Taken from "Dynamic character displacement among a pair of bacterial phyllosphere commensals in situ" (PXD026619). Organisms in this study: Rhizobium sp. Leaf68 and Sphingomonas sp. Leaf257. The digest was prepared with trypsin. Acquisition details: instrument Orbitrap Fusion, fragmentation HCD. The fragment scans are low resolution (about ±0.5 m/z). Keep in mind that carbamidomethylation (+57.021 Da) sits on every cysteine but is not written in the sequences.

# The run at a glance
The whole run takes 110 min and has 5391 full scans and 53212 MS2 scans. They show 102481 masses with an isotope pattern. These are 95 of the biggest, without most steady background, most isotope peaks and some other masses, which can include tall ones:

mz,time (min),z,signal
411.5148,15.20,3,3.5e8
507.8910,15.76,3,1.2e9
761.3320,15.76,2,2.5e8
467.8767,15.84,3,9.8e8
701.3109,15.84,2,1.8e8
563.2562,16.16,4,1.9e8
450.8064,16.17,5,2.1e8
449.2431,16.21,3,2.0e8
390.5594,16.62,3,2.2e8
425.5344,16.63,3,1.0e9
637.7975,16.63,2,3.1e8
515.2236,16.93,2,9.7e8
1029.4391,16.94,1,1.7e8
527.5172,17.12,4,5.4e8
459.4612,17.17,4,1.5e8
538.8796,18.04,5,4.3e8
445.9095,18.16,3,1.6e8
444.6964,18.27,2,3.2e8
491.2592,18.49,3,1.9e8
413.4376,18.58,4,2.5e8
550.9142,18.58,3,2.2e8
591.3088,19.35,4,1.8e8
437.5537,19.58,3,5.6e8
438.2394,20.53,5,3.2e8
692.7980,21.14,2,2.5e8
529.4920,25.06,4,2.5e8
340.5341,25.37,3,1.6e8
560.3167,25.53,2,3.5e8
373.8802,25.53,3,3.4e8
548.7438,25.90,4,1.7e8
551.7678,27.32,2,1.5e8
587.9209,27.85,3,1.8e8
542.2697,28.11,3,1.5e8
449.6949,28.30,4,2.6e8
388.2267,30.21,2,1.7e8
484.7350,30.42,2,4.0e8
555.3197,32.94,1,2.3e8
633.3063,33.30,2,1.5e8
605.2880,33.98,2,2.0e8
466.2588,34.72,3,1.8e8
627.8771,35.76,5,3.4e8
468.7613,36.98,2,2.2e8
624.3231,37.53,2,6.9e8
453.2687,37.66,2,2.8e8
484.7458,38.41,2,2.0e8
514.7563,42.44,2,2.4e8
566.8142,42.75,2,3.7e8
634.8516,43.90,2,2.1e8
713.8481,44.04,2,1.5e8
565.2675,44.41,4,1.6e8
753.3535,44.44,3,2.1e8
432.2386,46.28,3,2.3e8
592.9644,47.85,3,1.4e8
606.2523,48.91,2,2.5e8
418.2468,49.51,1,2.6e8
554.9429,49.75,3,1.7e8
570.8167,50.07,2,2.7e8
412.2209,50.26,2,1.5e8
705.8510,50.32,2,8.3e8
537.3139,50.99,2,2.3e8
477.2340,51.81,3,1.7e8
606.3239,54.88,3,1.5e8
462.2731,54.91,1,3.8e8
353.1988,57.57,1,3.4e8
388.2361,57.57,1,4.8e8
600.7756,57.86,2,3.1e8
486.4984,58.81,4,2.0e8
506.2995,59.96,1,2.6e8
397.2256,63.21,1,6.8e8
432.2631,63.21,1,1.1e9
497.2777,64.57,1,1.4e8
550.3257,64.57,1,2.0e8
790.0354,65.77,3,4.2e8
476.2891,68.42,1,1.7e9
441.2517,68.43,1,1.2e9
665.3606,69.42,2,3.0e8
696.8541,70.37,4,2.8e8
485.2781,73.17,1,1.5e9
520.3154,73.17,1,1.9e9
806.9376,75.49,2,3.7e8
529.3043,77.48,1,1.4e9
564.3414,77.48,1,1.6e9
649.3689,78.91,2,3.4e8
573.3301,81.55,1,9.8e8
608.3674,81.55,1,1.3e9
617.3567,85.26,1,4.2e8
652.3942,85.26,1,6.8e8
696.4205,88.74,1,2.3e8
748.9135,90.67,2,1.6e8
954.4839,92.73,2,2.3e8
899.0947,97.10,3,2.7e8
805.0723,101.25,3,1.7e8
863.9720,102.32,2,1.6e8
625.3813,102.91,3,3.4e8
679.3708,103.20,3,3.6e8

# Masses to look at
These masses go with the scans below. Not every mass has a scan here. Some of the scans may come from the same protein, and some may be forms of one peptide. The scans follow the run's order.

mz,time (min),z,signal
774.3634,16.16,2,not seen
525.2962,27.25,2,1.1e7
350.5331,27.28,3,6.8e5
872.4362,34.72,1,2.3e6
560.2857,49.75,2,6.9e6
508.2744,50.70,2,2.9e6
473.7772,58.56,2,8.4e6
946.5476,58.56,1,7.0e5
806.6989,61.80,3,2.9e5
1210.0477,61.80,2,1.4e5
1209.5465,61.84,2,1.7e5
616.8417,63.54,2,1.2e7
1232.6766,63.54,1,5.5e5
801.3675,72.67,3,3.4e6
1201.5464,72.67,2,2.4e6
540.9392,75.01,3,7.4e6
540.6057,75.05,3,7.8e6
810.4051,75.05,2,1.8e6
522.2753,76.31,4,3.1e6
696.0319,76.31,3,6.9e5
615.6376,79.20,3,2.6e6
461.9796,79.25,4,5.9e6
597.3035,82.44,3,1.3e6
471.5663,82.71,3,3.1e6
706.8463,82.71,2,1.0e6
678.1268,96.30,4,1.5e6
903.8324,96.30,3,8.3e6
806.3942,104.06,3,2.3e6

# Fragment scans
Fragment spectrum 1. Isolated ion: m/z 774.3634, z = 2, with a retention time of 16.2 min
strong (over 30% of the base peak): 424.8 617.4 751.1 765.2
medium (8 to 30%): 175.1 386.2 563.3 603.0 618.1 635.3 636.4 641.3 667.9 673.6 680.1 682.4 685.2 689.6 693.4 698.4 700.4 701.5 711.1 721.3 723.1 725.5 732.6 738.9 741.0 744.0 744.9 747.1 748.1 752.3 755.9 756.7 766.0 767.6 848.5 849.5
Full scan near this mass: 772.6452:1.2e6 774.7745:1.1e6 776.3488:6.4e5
Peaks accounted for:
175.1	y1
635.3	y5
848.5	y7
424.8	y7(2+)
617.4	y11(2+)
738.9	y13(2+)
386.2	b4
700.4	b7
682.4	b7-18
765.2	precursor-18(2+)
636.4	y5 M+1
849.5	y7 M+1
Peptide candidates:
  AQDAAQN[+0.9840]GRPYAER - 70%
  other - 30%

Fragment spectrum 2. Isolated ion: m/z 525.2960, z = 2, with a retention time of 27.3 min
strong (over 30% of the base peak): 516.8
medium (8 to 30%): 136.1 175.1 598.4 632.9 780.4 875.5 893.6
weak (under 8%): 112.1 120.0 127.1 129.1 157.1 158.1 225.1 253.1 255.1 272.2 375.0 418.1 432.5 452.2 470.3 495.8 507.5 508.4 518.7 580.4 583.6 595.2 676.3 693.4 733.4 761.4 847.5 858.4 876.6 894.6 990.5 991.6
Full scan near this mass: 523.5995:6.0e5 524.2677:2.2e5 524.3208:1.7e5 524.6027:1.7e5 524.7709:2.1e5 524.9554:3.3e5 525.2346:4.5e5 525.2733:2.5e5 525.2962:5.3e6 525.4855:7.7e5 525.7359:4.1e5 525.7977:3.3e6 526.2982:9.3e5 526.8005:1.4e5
Peaks accounted for:
175.1	y1
452.2	y3
693.4	y5
780.4	y6
893.6	y7
470.3	b4
598.4	b5
761.4	b6
875.5	b7
157.1	y1-18
272.2	y2-17
676.3	y5-17
858.4	b7-17
129.1	a1
733.4	a6
847.5	a7
136.1	imm Y
894.6	y7 M+1
Peptide candidates:
  RLSIQYNR - 99%

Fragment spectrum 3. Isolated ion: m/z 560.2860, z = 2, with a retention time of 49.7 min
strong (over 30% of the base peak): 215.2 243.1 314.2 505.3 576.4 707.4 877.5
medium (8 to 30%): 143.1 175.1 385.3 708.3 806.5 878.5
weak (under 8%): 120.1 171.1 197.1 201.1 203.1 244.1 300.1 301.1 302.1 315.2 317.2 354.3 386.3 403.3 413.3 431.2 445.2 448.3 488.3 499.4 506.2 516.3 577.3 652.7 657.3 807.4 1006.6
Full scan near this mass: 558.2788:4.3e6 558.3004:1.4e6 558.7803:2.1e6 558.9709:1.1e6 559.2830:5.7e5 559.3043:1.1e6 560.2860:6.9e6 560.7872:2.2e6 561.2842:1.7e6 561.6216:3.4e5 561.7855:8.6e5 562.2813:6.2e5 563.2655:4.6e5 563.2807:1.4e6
Peaks accounted for:
175.1	y1
317.2	y3
448.3	y4
505.3	y5
576.4	y6
707.4	y7
354.3	y7(2+)
806.5	y8
877.5	y9
1006.6	y10
243.1	b2
314.2	b3
413.3	b4
300.1	y3-17
431.2	y4-17
488.3	y5-17
215.2	a2
385.3	a4
516.3	a5
506.2	y5 M+1
577.3	y6 M+1
708.3	y7 M+1
807.4	y8 M+1
878.5	y9 M+1
Peptide candidates:
  LEAVMAGMAAR - 99%

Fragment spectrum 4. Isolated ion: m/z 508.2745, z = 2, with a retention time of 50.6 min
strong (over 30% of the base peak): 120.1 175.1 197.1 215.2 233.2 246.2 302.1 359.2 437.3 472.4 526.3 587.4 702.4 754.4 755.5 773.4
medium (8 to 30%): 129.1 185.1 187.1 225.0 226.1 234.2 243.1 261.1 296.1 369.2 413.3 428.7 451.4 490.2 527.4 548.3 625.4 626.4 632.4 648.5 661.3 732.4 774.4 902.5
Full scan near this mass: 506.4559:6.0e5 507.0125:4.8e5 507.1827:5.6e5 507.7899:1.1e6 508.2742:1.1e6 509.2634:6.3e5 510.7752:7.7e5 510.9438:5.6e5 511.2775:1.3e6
Peaks accounted for:
175.1	y1
246.2	y2
359.2	y3
472.4	y4
587.4	y5
702.4	y6
773.4	y7
243.1	b2
225.0	b2-18
296.1	b3-18
215.2	a2
774.4	y7 M+1
Peptide candidates:
  EIADDLIAR - 99%

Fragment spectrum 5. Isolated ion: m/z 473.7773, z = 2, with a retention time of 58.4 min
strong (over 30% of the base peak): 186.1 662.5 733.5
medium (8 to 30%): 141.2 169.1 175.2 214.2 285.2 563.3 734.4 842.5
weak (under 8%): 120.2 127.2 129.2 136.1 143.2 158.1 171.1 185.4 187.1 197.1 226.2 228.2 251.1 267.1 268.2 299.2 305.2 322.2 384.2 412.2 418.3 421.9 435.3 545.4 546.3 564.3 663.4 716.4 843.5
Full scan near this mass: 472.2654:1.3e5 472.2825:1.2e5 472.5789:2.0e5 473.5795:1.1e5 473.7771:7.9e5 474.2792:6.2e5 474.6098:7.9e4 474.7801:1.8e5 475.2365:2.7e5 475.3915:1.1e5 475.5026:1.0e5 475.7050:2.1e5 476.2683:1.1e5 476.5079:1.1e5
Peaks accounted for:
175.2	y1
322.2	y2
435.3	y3
563.3	y4
662.5	y5
733.5	y6
214.2	b2
285.2	b3
384.2	b4
158.1	y1-17
305.2	y2-17
418.3	y3-17
545.4	y4-18
546.3	y4-17
716.4	y6-17
197.1	b2-17
267.1	b3-18
268.2	b3-17
186.1	a2
120.2	imm F
564.3	y4 M+1
663.4	y5 M+1
734.4	y6 M+1
Peptide candidates:
  NVAVQIFR - 99%

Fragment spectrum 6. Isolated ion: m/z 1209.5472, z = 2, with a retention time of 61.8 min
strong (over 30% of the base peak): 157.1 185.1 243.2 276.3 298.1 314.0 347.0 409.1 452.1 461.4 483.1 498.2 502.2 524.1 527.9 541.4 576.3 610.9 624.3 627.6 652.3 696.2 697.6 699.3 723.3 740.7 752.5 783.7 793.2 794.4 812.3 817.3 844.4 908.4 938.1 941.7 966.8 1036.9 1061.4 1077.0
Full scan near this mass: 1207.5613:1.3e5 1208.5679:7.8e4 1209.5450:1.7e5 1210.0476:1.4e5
Peaks accounted for:
276.3	y2
461.4	y4
576.3	y5
723.3	y6
908.4	y8
185.1	b2
298.1	b3
541.4	b5
157.1	a2 or y1-18
Peptide candidates:
  ALLENQAGFYGSQMNAM[+15.9949]DNATR - 95%

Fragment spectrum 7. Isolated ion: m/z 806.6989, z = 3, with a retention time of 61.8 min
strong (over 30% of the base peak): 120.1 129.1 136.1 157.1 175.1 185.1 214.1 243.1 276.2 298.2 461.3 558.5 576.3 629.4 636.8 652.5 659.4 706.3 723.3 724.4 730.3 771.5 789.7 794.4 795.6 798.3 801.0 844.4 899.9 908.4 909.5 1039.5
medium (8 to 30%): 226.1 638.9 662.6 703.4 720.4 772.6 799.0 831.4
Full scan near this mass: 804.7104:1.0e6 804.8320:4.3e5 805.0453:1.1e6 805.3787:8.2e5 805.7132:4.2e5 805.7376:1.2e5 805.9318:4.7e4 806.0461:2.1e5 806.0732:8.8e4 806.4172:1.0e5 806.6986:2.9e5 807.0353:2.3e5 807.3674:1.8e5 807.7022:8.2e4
Same neutral mass as scan 6, at another charge and at about the same time. Recurring here: that scan's b2, b3, y2, y4, y5, y6 and y8.
Peaks accounted for:
175.1	y1
276.2	y2
461.3	y4
576.3	y5
723.3	y6
794.4	y7
908.4	y8
1039.5	y9
185.1	b2
298.2	b3
157.1	y1-18 or a2
801.0	precursor-18(3+)
120.1	imm F
136.1	imm Y
Peptide candidates:
  ALLENQAGFYGSQMNAM[+15.9949]DNATR - 90%

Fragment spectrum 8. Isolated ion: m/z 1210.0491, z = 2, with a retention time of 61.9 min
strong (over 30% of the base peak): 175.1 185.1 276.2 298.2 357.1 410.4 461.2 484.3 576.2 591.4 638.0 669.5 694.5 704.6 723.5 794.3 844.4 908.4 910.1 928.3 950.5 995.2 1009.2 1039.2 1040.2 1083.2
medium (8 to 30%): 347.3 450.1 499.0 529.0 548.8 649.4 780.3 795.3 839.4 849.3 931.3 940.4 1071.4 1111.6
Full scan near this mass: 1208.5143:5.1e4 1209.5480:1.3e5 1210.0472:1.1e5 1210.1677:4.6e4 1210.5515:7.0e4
Peaks accounted for:
175.1	y1
276.2	y2
347.3	y3
461.2	y4
576.2	y5
794.3	y7
908.4	y8
185.1	b2
298.2	b3
780.3	b8-17
723.5	y6 or b7-17
Peptide candidates:
  ALLENQAGFYGSQMNAM[+15.9949]DNATR at M+1 - 98%

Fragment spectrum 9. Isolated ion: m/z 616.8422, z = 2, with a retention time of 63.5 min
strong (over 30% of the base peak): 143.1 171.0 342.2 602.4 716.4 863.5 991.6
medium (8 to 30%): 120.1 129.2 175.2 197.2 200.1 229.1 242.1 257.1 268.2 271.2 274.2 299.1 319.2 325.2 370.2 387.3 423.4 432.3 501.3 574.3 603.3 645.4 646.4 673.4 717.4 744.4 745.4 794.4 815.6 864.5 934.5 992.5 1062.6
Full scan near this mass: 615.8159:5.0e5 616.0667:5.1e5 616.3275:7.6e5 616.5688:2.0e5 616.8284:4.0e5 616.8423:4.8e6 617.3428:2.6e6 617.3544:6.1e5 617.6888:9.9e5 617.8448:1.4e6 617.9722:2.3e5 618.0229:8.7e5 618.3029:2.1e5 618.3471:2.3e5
Peaks accounted for:
175.2	y1
274.2	y2
387.3	y3
501.3	y4
602.4	y5
716.4	y6
863.5	y7
432.3	y7(2+)
934.5	y8
991.6	y9
1062.6	y10
171.0	b2
242.1	b3
299.1	b4
370.2	b5
257.1	y2-17
423.4	y7-18(2+)
143.1	a2
271.2	a4
342.2	a5
120.1	imm F
603.3	y5 M+1
717.4	y6 M+1
864.5	y7 M+1
992.5	y9 M+1
Peptide candidates:
  GLAGAFNTNIVR - 99%

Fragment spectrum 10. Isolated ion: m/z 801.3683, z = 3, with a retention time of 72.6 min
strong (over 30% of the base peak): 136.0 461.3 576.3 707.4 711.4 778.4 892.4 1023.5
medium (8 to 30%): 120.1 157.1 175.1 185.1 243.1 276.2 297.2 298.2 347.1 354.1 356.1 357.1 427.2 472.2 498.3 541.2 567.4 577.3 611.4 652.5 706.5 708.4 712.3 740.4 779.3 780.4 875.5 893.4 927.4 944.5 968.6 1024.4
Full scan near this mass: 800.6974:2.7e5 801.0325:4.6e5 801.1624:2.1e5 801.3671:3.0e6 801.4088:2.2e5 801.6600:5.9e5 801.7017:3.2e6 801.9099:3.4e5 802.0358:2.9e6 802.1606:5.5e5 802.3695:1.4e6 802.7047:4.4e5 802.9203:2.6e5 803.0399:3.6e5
Against scan 7, the neutral mass is about 15.99 Da lighter. The peaks in common include that scan's b2, b3, y1, y2, y4 and y5. Moved by the same mass: scan 7's y6 to 707.4, y7 to 778.4, y8 to 892.4, y9 to 1023.5.
Peaks accounted for:
175.1	y1
276.2	y2
347.1	y3
461.3	y4
576.3	y5
707.4	y6
354.1	y6(2+)
778.4	y7
892.4	y8
1023.5	y9
185.1	b2
298.2	b3
427.2	b4
740.4	b7
944.5	b9
875.5	y8-17
927.4	b9-17
157.1	y1-18 or a2
120.1	imm F
136.0	imm Y
577.3	y5 M+1
708.4	y6 M+1
779.3	y7 M+1
893.4	y8 M+1
1024.4	y9 M+1
Peptide candidates:
  ALLENQAGFYGSQMNAMDNATR - 99%

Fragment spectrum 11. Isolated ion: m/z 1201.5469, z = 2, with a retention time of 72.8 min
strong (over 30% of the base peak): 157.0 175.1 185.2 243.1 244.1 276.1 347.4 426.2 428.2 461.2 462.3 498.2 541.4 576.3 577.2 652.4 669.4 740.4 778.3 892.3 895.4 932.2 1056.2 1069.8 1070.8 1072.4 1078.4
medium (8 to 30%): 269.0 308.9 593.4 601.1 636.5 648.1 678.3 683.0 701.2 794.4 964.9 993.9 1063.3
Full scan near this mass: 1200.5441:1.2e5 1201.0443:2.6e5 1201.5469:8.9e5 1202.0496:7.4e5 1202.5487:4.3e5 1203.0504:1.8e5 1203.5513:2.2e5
Same neutral mass as scan 10, at another charge and at about the same time. The peaks in common include that scan's b7, y1, y2, y3, y4, y5, y7 and y8.
Peaks accounted for:
175.1	y1
276.1	y2
347.4	y3
461.2	y4
576.3	y5
778.3	y7
892.3	y8
648.1	y12(2+)
185.2	b2
541.4	b5
669.4	b6
740.4	b7
794.4	y14-18(2+)
652.4	b6-17
157.0	a2 or y1-18
462.3	y4 M+1
Peptide candidates:
  ALLENQAGFYGSQMNAMDNATR - 99%

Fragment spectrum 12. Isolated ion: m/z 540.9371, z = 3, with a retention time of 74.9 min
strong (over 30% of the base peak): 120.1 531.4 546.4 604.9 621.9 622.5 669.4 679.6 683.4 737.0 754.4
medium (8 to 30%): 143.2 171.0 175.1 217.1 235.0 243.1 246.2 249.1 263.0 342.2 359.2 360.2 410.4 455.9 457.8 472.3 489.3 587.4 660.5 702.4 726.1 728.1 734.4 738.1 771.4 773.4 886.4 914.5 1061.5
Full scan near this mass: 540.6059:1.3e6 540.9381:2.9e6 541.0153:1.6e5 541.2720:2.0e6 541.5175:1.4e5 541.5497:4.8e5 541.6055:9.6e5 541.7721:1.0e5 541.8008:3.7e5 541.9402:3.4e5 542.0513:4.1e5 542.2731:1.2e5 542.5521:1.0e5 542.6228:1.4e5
Peaks accounted for:
175.1	y1
246.2	y2
359.2	y3
472.3	y4
587.4	y5
702.4	y6
773.4	y7
886.4	y8
621.9	y11(2+)
679.6	y12(2+)
737.0	y13(2+)
263.0	b2
734.4	b6
342.2	y3-17
728.1	y13-18(2+)
235.0	a2
120.1	imm F
Peptide candidates:
  FDDAREIADDLIAR at M+1 - 90%

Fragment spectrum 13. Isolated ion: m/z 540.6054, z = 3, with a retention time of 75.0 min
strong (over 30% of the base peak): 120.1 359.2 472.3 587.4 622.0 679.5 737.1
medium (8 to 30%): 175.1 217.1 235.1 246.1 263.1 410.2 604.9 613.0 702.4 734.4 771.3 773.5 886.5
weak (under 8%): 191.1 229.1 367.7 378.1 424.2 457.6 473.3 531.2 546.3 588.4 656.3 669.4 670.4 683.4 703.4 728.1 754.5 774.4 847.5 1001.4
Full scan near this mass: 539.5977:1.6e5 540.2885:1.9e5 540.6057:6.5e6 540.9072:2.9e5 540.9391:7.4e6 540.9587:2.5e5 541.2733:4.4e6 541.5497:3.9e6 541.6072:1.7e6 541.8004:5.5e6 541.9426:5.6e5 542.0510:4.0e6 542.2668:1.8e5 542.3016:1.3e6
Relative to scan 4, the neutral mass is about 604.26 Da heavier. The peaks in common include scan 4's y1, y2, y3, y4, y5, y6 and y7. Shifted by that mass: scan 4's b2 to 847.5 (b7 here).
Peaks accounted for:
175.1	y1
246.1	y2
359.2	y3
472.3	y4
587.4	y5
702.4	y6
773.5	y7
886.5	y8
622.0	y11(2+)
679.5	y12(2+)
737.1	y13(2+)
263.1	b2
378.1	b3
734.4	b6
367.7	b6(2+)
847.5	b7
424.2	b7(2+)
229.1	y2-17
613.0	y11-18(2+)
670.4	y12-18(2+)
235.1	a2
120.1	imm F
473.3	y4 M+1
588.4	y5 M+1
703.4	y6 M+1
774.4	y7 M+1
Peptide candidates:
  FDDAREIADDLIAR - 99%

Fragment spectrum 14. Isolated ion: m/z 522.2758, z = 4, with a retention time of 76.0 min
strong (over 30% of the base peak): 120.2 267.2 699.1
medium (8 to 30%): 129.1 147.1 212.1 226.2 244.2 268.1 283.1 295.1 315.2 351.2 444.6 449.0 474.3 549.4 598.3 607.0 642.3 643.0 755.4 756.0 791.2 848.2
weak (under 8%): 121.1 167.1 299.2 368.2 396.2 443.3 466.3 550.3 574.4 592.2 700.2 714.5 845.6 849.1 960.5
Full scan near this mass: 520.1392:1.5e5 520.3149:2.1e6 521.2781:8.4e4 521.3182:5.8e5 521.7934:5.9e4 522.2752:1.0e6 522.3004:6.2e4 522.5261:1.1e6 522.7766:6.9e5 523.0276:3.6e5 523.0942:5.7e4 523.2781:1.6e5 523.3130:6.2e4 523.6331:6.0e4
Peaks accounted for:
147.1	y1
244.2	y2
315.2	y3
443.3	y4
714.5	y7
845.6	y8
960.5	y9
549.4	y10(2+)
607.0	y11(2+)
642.3	y12(2+)
699.1	y13(2+)
466.3	y13(3+)
755.4	y14(2+)
791.2	y15(2+)
848.2	y16(2+)
295.1	b2
129.1	y1-18
226.2	y2-18
267.2	a2
120.2	imm F
Peptide candidates:
  FFPNAILADHDMSAIKAPK - 99%

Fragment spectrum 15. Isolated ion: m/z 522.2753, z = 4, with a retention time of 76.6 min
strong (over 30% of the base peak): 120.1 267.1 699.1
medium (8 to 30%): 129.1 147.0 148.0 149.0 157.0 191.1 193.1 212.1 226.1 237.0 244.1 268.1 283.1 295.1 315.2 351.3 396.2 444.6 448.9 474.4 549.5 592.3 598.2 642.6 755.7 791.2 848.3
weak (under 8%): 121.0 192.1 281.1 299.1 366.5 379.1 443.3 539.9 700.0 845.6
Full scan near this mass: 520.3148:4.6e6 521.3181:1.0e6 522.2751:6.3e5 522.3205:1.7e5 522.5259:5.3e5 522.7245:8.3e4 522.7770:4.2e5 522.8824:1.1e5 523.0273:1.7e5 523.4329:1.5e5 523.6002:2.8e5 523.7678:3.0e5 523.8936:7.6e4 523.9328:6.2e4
Same precursor as scan 14. The peaks in common include that scan's y4, y8, y10(2+), y12(2+), y13(2+), y14(2+), y15(2+) and y16(2+).
Peaks accounted for:
147.0	y1
244.1	y2
315.2	y3
443.3	y4
845.6	y8
549.5	y10(2+)
366.5	y10(3+)
642.6	y12(2+)
699.1	y13(2+)
755.7	y14(2+)
791.2	y15(2+)
848.3	y16(2+)
295.1	b2
129.1	y1-18
226.1	y2-18
267.1	a2
120.1	imm F
Peptide candidates:
  FFPNAILADHDMSAIKAPK - 99%

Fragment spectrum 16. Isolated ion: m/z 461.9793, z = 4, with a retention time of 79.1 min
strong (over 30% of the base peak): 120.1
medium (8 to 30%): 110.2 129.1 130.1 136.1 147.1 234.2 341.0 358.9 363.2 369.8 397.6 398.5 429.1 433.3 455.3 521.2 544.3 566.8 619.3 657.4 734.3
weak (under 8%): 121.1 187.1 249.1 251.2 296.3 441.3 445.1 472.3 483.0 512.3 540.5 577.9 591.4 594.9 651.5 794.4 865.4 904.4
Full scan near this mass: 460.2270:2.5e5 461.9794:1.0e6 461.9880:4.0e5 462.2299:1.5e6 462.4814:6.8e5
Peaks accounted for:
147.1	y1
234.2	y2
544.3	y4
657.4	y5
794.4	y6
865.4	y7
483.0	y8(2+)
540.5	y9(2+)
566.8	y14(3+)
619.3	b5
441.3	b7(2+)
594.9	b10(2+)
651.5	b11(2+)
129.1	y1-18
472.3	b4-18
249.1	a2
591.4	a5
433.3	y7(2+) or b3
110.2	imm H
120.1	imm F
136.1	imm Y
Peptide candidates:
  FERGEFDVAHLFYSK - 99%

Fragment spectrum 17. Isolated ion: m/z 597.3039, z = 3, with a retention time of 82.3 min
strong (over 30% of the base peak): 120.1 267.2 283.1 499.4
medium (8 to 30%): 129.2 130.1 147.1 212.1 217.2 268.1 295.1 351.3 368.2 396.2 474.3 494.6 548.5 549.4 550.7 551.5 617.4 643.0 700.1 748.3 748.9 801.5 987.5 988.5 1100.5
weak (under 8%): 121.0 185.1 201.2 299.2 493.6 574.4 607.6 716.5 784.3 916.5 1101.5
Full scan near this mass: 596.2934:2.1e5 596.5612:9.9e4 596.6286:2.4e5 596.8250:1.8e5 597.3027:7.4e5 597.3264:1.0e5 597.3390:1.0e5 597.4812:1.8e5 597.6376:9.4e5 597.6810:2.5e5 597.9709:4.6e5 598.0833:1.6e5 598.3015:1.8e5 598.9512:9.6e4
Compared with scan 15, this peptide measures about 296.18 Da lighter. The peaks in common include that scan's b2 and y1. Moved by the same mass, divided by the ion's charge: that scan's y8 to 549.4 (y5 here), y12(2+) to 494.6 (y9(2+) here), y13(2+) to 550.7 (y10(2+) here), y14(2+) to 607.6 (y11(2+) here), y15(2+) to 643.0 (y12(2+) here).
Peaks accounted for:
147.1	y1
549.4	y5
801.5	y7
916.5	y8
987.5	y9
494.6	y9(2+)
1100.5	y10
550.7	y10(2+)
607.6	y11(2+)
643.0	y12(2+)
700.1	y13(2+)
748.3	y14(2+)
499.4	y14(3+)
548.5	y15(3+)
295.1	b2
129.2	y1-18
784.3	y7-17
267.2	a2
120.1	imm F
988.5	y9 M+1
1101.5	y10 M+1
Peptide candidates:
  FFPNAILADHDMSAIK - 99%

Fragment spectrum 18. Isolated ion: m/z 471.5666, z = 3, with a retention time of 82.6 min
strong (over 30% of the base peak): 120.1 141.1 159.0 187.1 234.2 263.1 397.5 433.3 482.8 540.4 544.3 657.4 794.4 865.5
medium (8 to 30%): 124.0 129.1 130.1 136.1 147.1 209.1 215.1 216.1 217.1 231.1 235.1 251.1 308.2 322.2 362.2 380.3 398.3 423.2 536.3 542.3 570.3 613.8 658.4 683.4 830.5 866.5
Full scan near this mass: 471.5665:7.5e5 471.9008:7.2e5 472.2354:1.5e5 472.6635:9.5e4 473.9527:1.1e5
Compared with scan 16, the neutral mass is about 432.21 Da lighter. Recurring here: that scan's y1, y2, y4, y5, y6, y7, y8(2+) and y9(2+). Moved by the same mass: that scan's b5 to 187.1 (b2 here).
Peaks accounted for:
147.1	y1
234.2	y2
544.3	y4
657.4	y5
794.4	y6
397.5	y6(2+)
865.5	y7
433.3	y7(2+)
482.8	y8(2+)
540.4	y9(2+)
613.8	y10(2+)
187.1	b2
129.1	y1-18
216.1	y2-18
217.1	y2-17
380.3	y3-17
159.0	a2
120.1	imm F
136.1	imm Y
658.4	y5 M+1
866.5	y7 M+1
Peptide candidates:
  GEFDVAHLFYSK - 99%

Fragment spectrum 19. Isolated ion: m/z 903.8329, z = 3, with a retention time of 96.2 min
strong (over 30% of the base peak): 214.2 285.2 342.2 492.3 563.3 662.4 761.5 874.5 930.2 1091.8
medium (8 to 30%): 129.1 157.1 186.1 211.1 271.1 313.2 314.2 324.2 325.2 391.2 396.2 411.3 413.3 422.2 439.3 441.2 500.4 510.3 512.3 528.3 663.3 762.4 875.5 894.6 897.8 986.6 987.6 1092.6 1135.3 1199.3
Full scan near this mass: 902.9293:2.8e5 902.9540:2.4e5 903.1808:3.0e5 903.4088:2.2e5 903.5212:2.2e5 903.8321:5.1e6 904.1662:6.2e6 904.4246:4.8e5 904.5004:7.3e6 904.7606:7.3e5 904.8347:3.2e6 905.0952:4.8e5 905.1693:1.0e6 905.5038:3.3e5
Peaks accounted for:
391.2	y3
492.3	y4
563.3	y5
662.4	y6
761.5	y7
874.5	y8
987.6	y9
894.6	y17(2+)
930.2	y18(2+)
986.6	y19(2+)
1091.8	y21(2+)
1135.3	y22(2+)
1199.3	y24(2+)
214.2	b3
313.2	b4
441.2	b6
528.3	b7
510.3	b7-18
129.1	a2
186.1	a3
285.2	a4
342.2	a5
413.3	a6
500.4	a7
157.1	b2 or y1-18
663.3	y6 M+1
762.4	y7 M+1
875.5	y8 M+1
Peptide candidates:
  VGGVGASPLLAGTGKDDVQLLVVATSER - 99%

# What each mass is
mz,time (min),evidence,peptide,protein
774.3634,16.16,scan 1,AQDAAQN[+0.9840]GRPYAER (uncertain),"atpG, if the peptide is right"
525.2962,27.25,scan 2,RLSIQYNR,atpG
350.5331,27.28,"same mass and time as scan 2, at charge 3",RLSIQYNR,atpG
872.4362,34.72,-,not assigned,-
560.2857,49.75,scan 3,LEAVMAGMAAR,atpG
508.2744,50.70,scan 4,EIADDLIAR,atpG
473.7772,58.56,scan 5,NVAVQIFR,atpG
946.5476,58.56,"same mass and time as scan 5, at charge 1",NVAVQIFR,atpG
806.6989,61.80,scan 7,ALLENQAGFYGSQMNAM[+15.9949]DNATR,atpG
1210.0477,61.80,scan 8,ALLENQAGFYGSQMNAM[+15.9949]DNATR at M+1,atpG
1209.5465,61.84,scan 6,ALLENQAGFYGSQMNAM[+15.9949]DNATR,atpG
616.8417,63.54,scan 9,GLAGAFNTNIVR,atpG
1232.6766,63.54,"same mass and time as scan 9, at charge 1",GLAGAFNTNIVR,atpG
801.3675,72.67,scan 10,ALLENQAGFYGSQMNAMDNATR,atpG
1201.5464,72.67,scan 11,ALLENQAGFYGSQMNAMDNATR,atpG
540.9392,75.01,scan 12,FDDAREIADDLIAR at M+1,atpG
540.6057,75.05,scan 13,FDDAREIADDLIAR,atpG
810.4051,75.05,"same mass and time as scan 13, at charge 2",FDDAREIADDLIAR,atpG
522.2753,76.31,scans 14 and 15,FFPNAILADHDMSAIKAPK,atpG
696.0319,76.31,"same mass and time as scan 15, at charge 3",FFPNAILADHDMSAIKAPK,atpG
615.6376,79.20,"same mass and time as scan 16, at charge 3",FERGEFDVAHLFYSK,atpG
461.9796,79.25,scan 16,FERGEFDVAHLFYSK,atpG
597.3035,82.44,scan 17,FFPNAILADHDMSAIK,atpG
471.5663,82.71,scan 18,GEFDVAHLFYSK,atpG
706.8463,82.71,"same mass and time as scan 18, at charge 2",GEFDVAHLFYSK,atpG
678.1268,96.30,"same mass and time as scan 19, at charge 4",VGGVGASPLLAGTGKDDVQLLVVATSER,atpG
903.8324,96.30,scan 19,VGGVGASPLLAGTGKDDVQLLVVATSER,atpG
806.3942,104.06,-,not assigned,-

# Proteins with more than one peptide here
- Scans 2, 3, 4, 5, 6, 7, 8, 9, 10, 11, 12, 13, 14, 15, 16, 17, 18 and 19: 12 peptides of ATP synthase gamma chain (atpG, A0A147HS03, Sphingomonas sanguinis). These scans cover residues 49-99, 130-177, 227-256 and 264-271 of its 291 residues. Scan 1 may belong here too.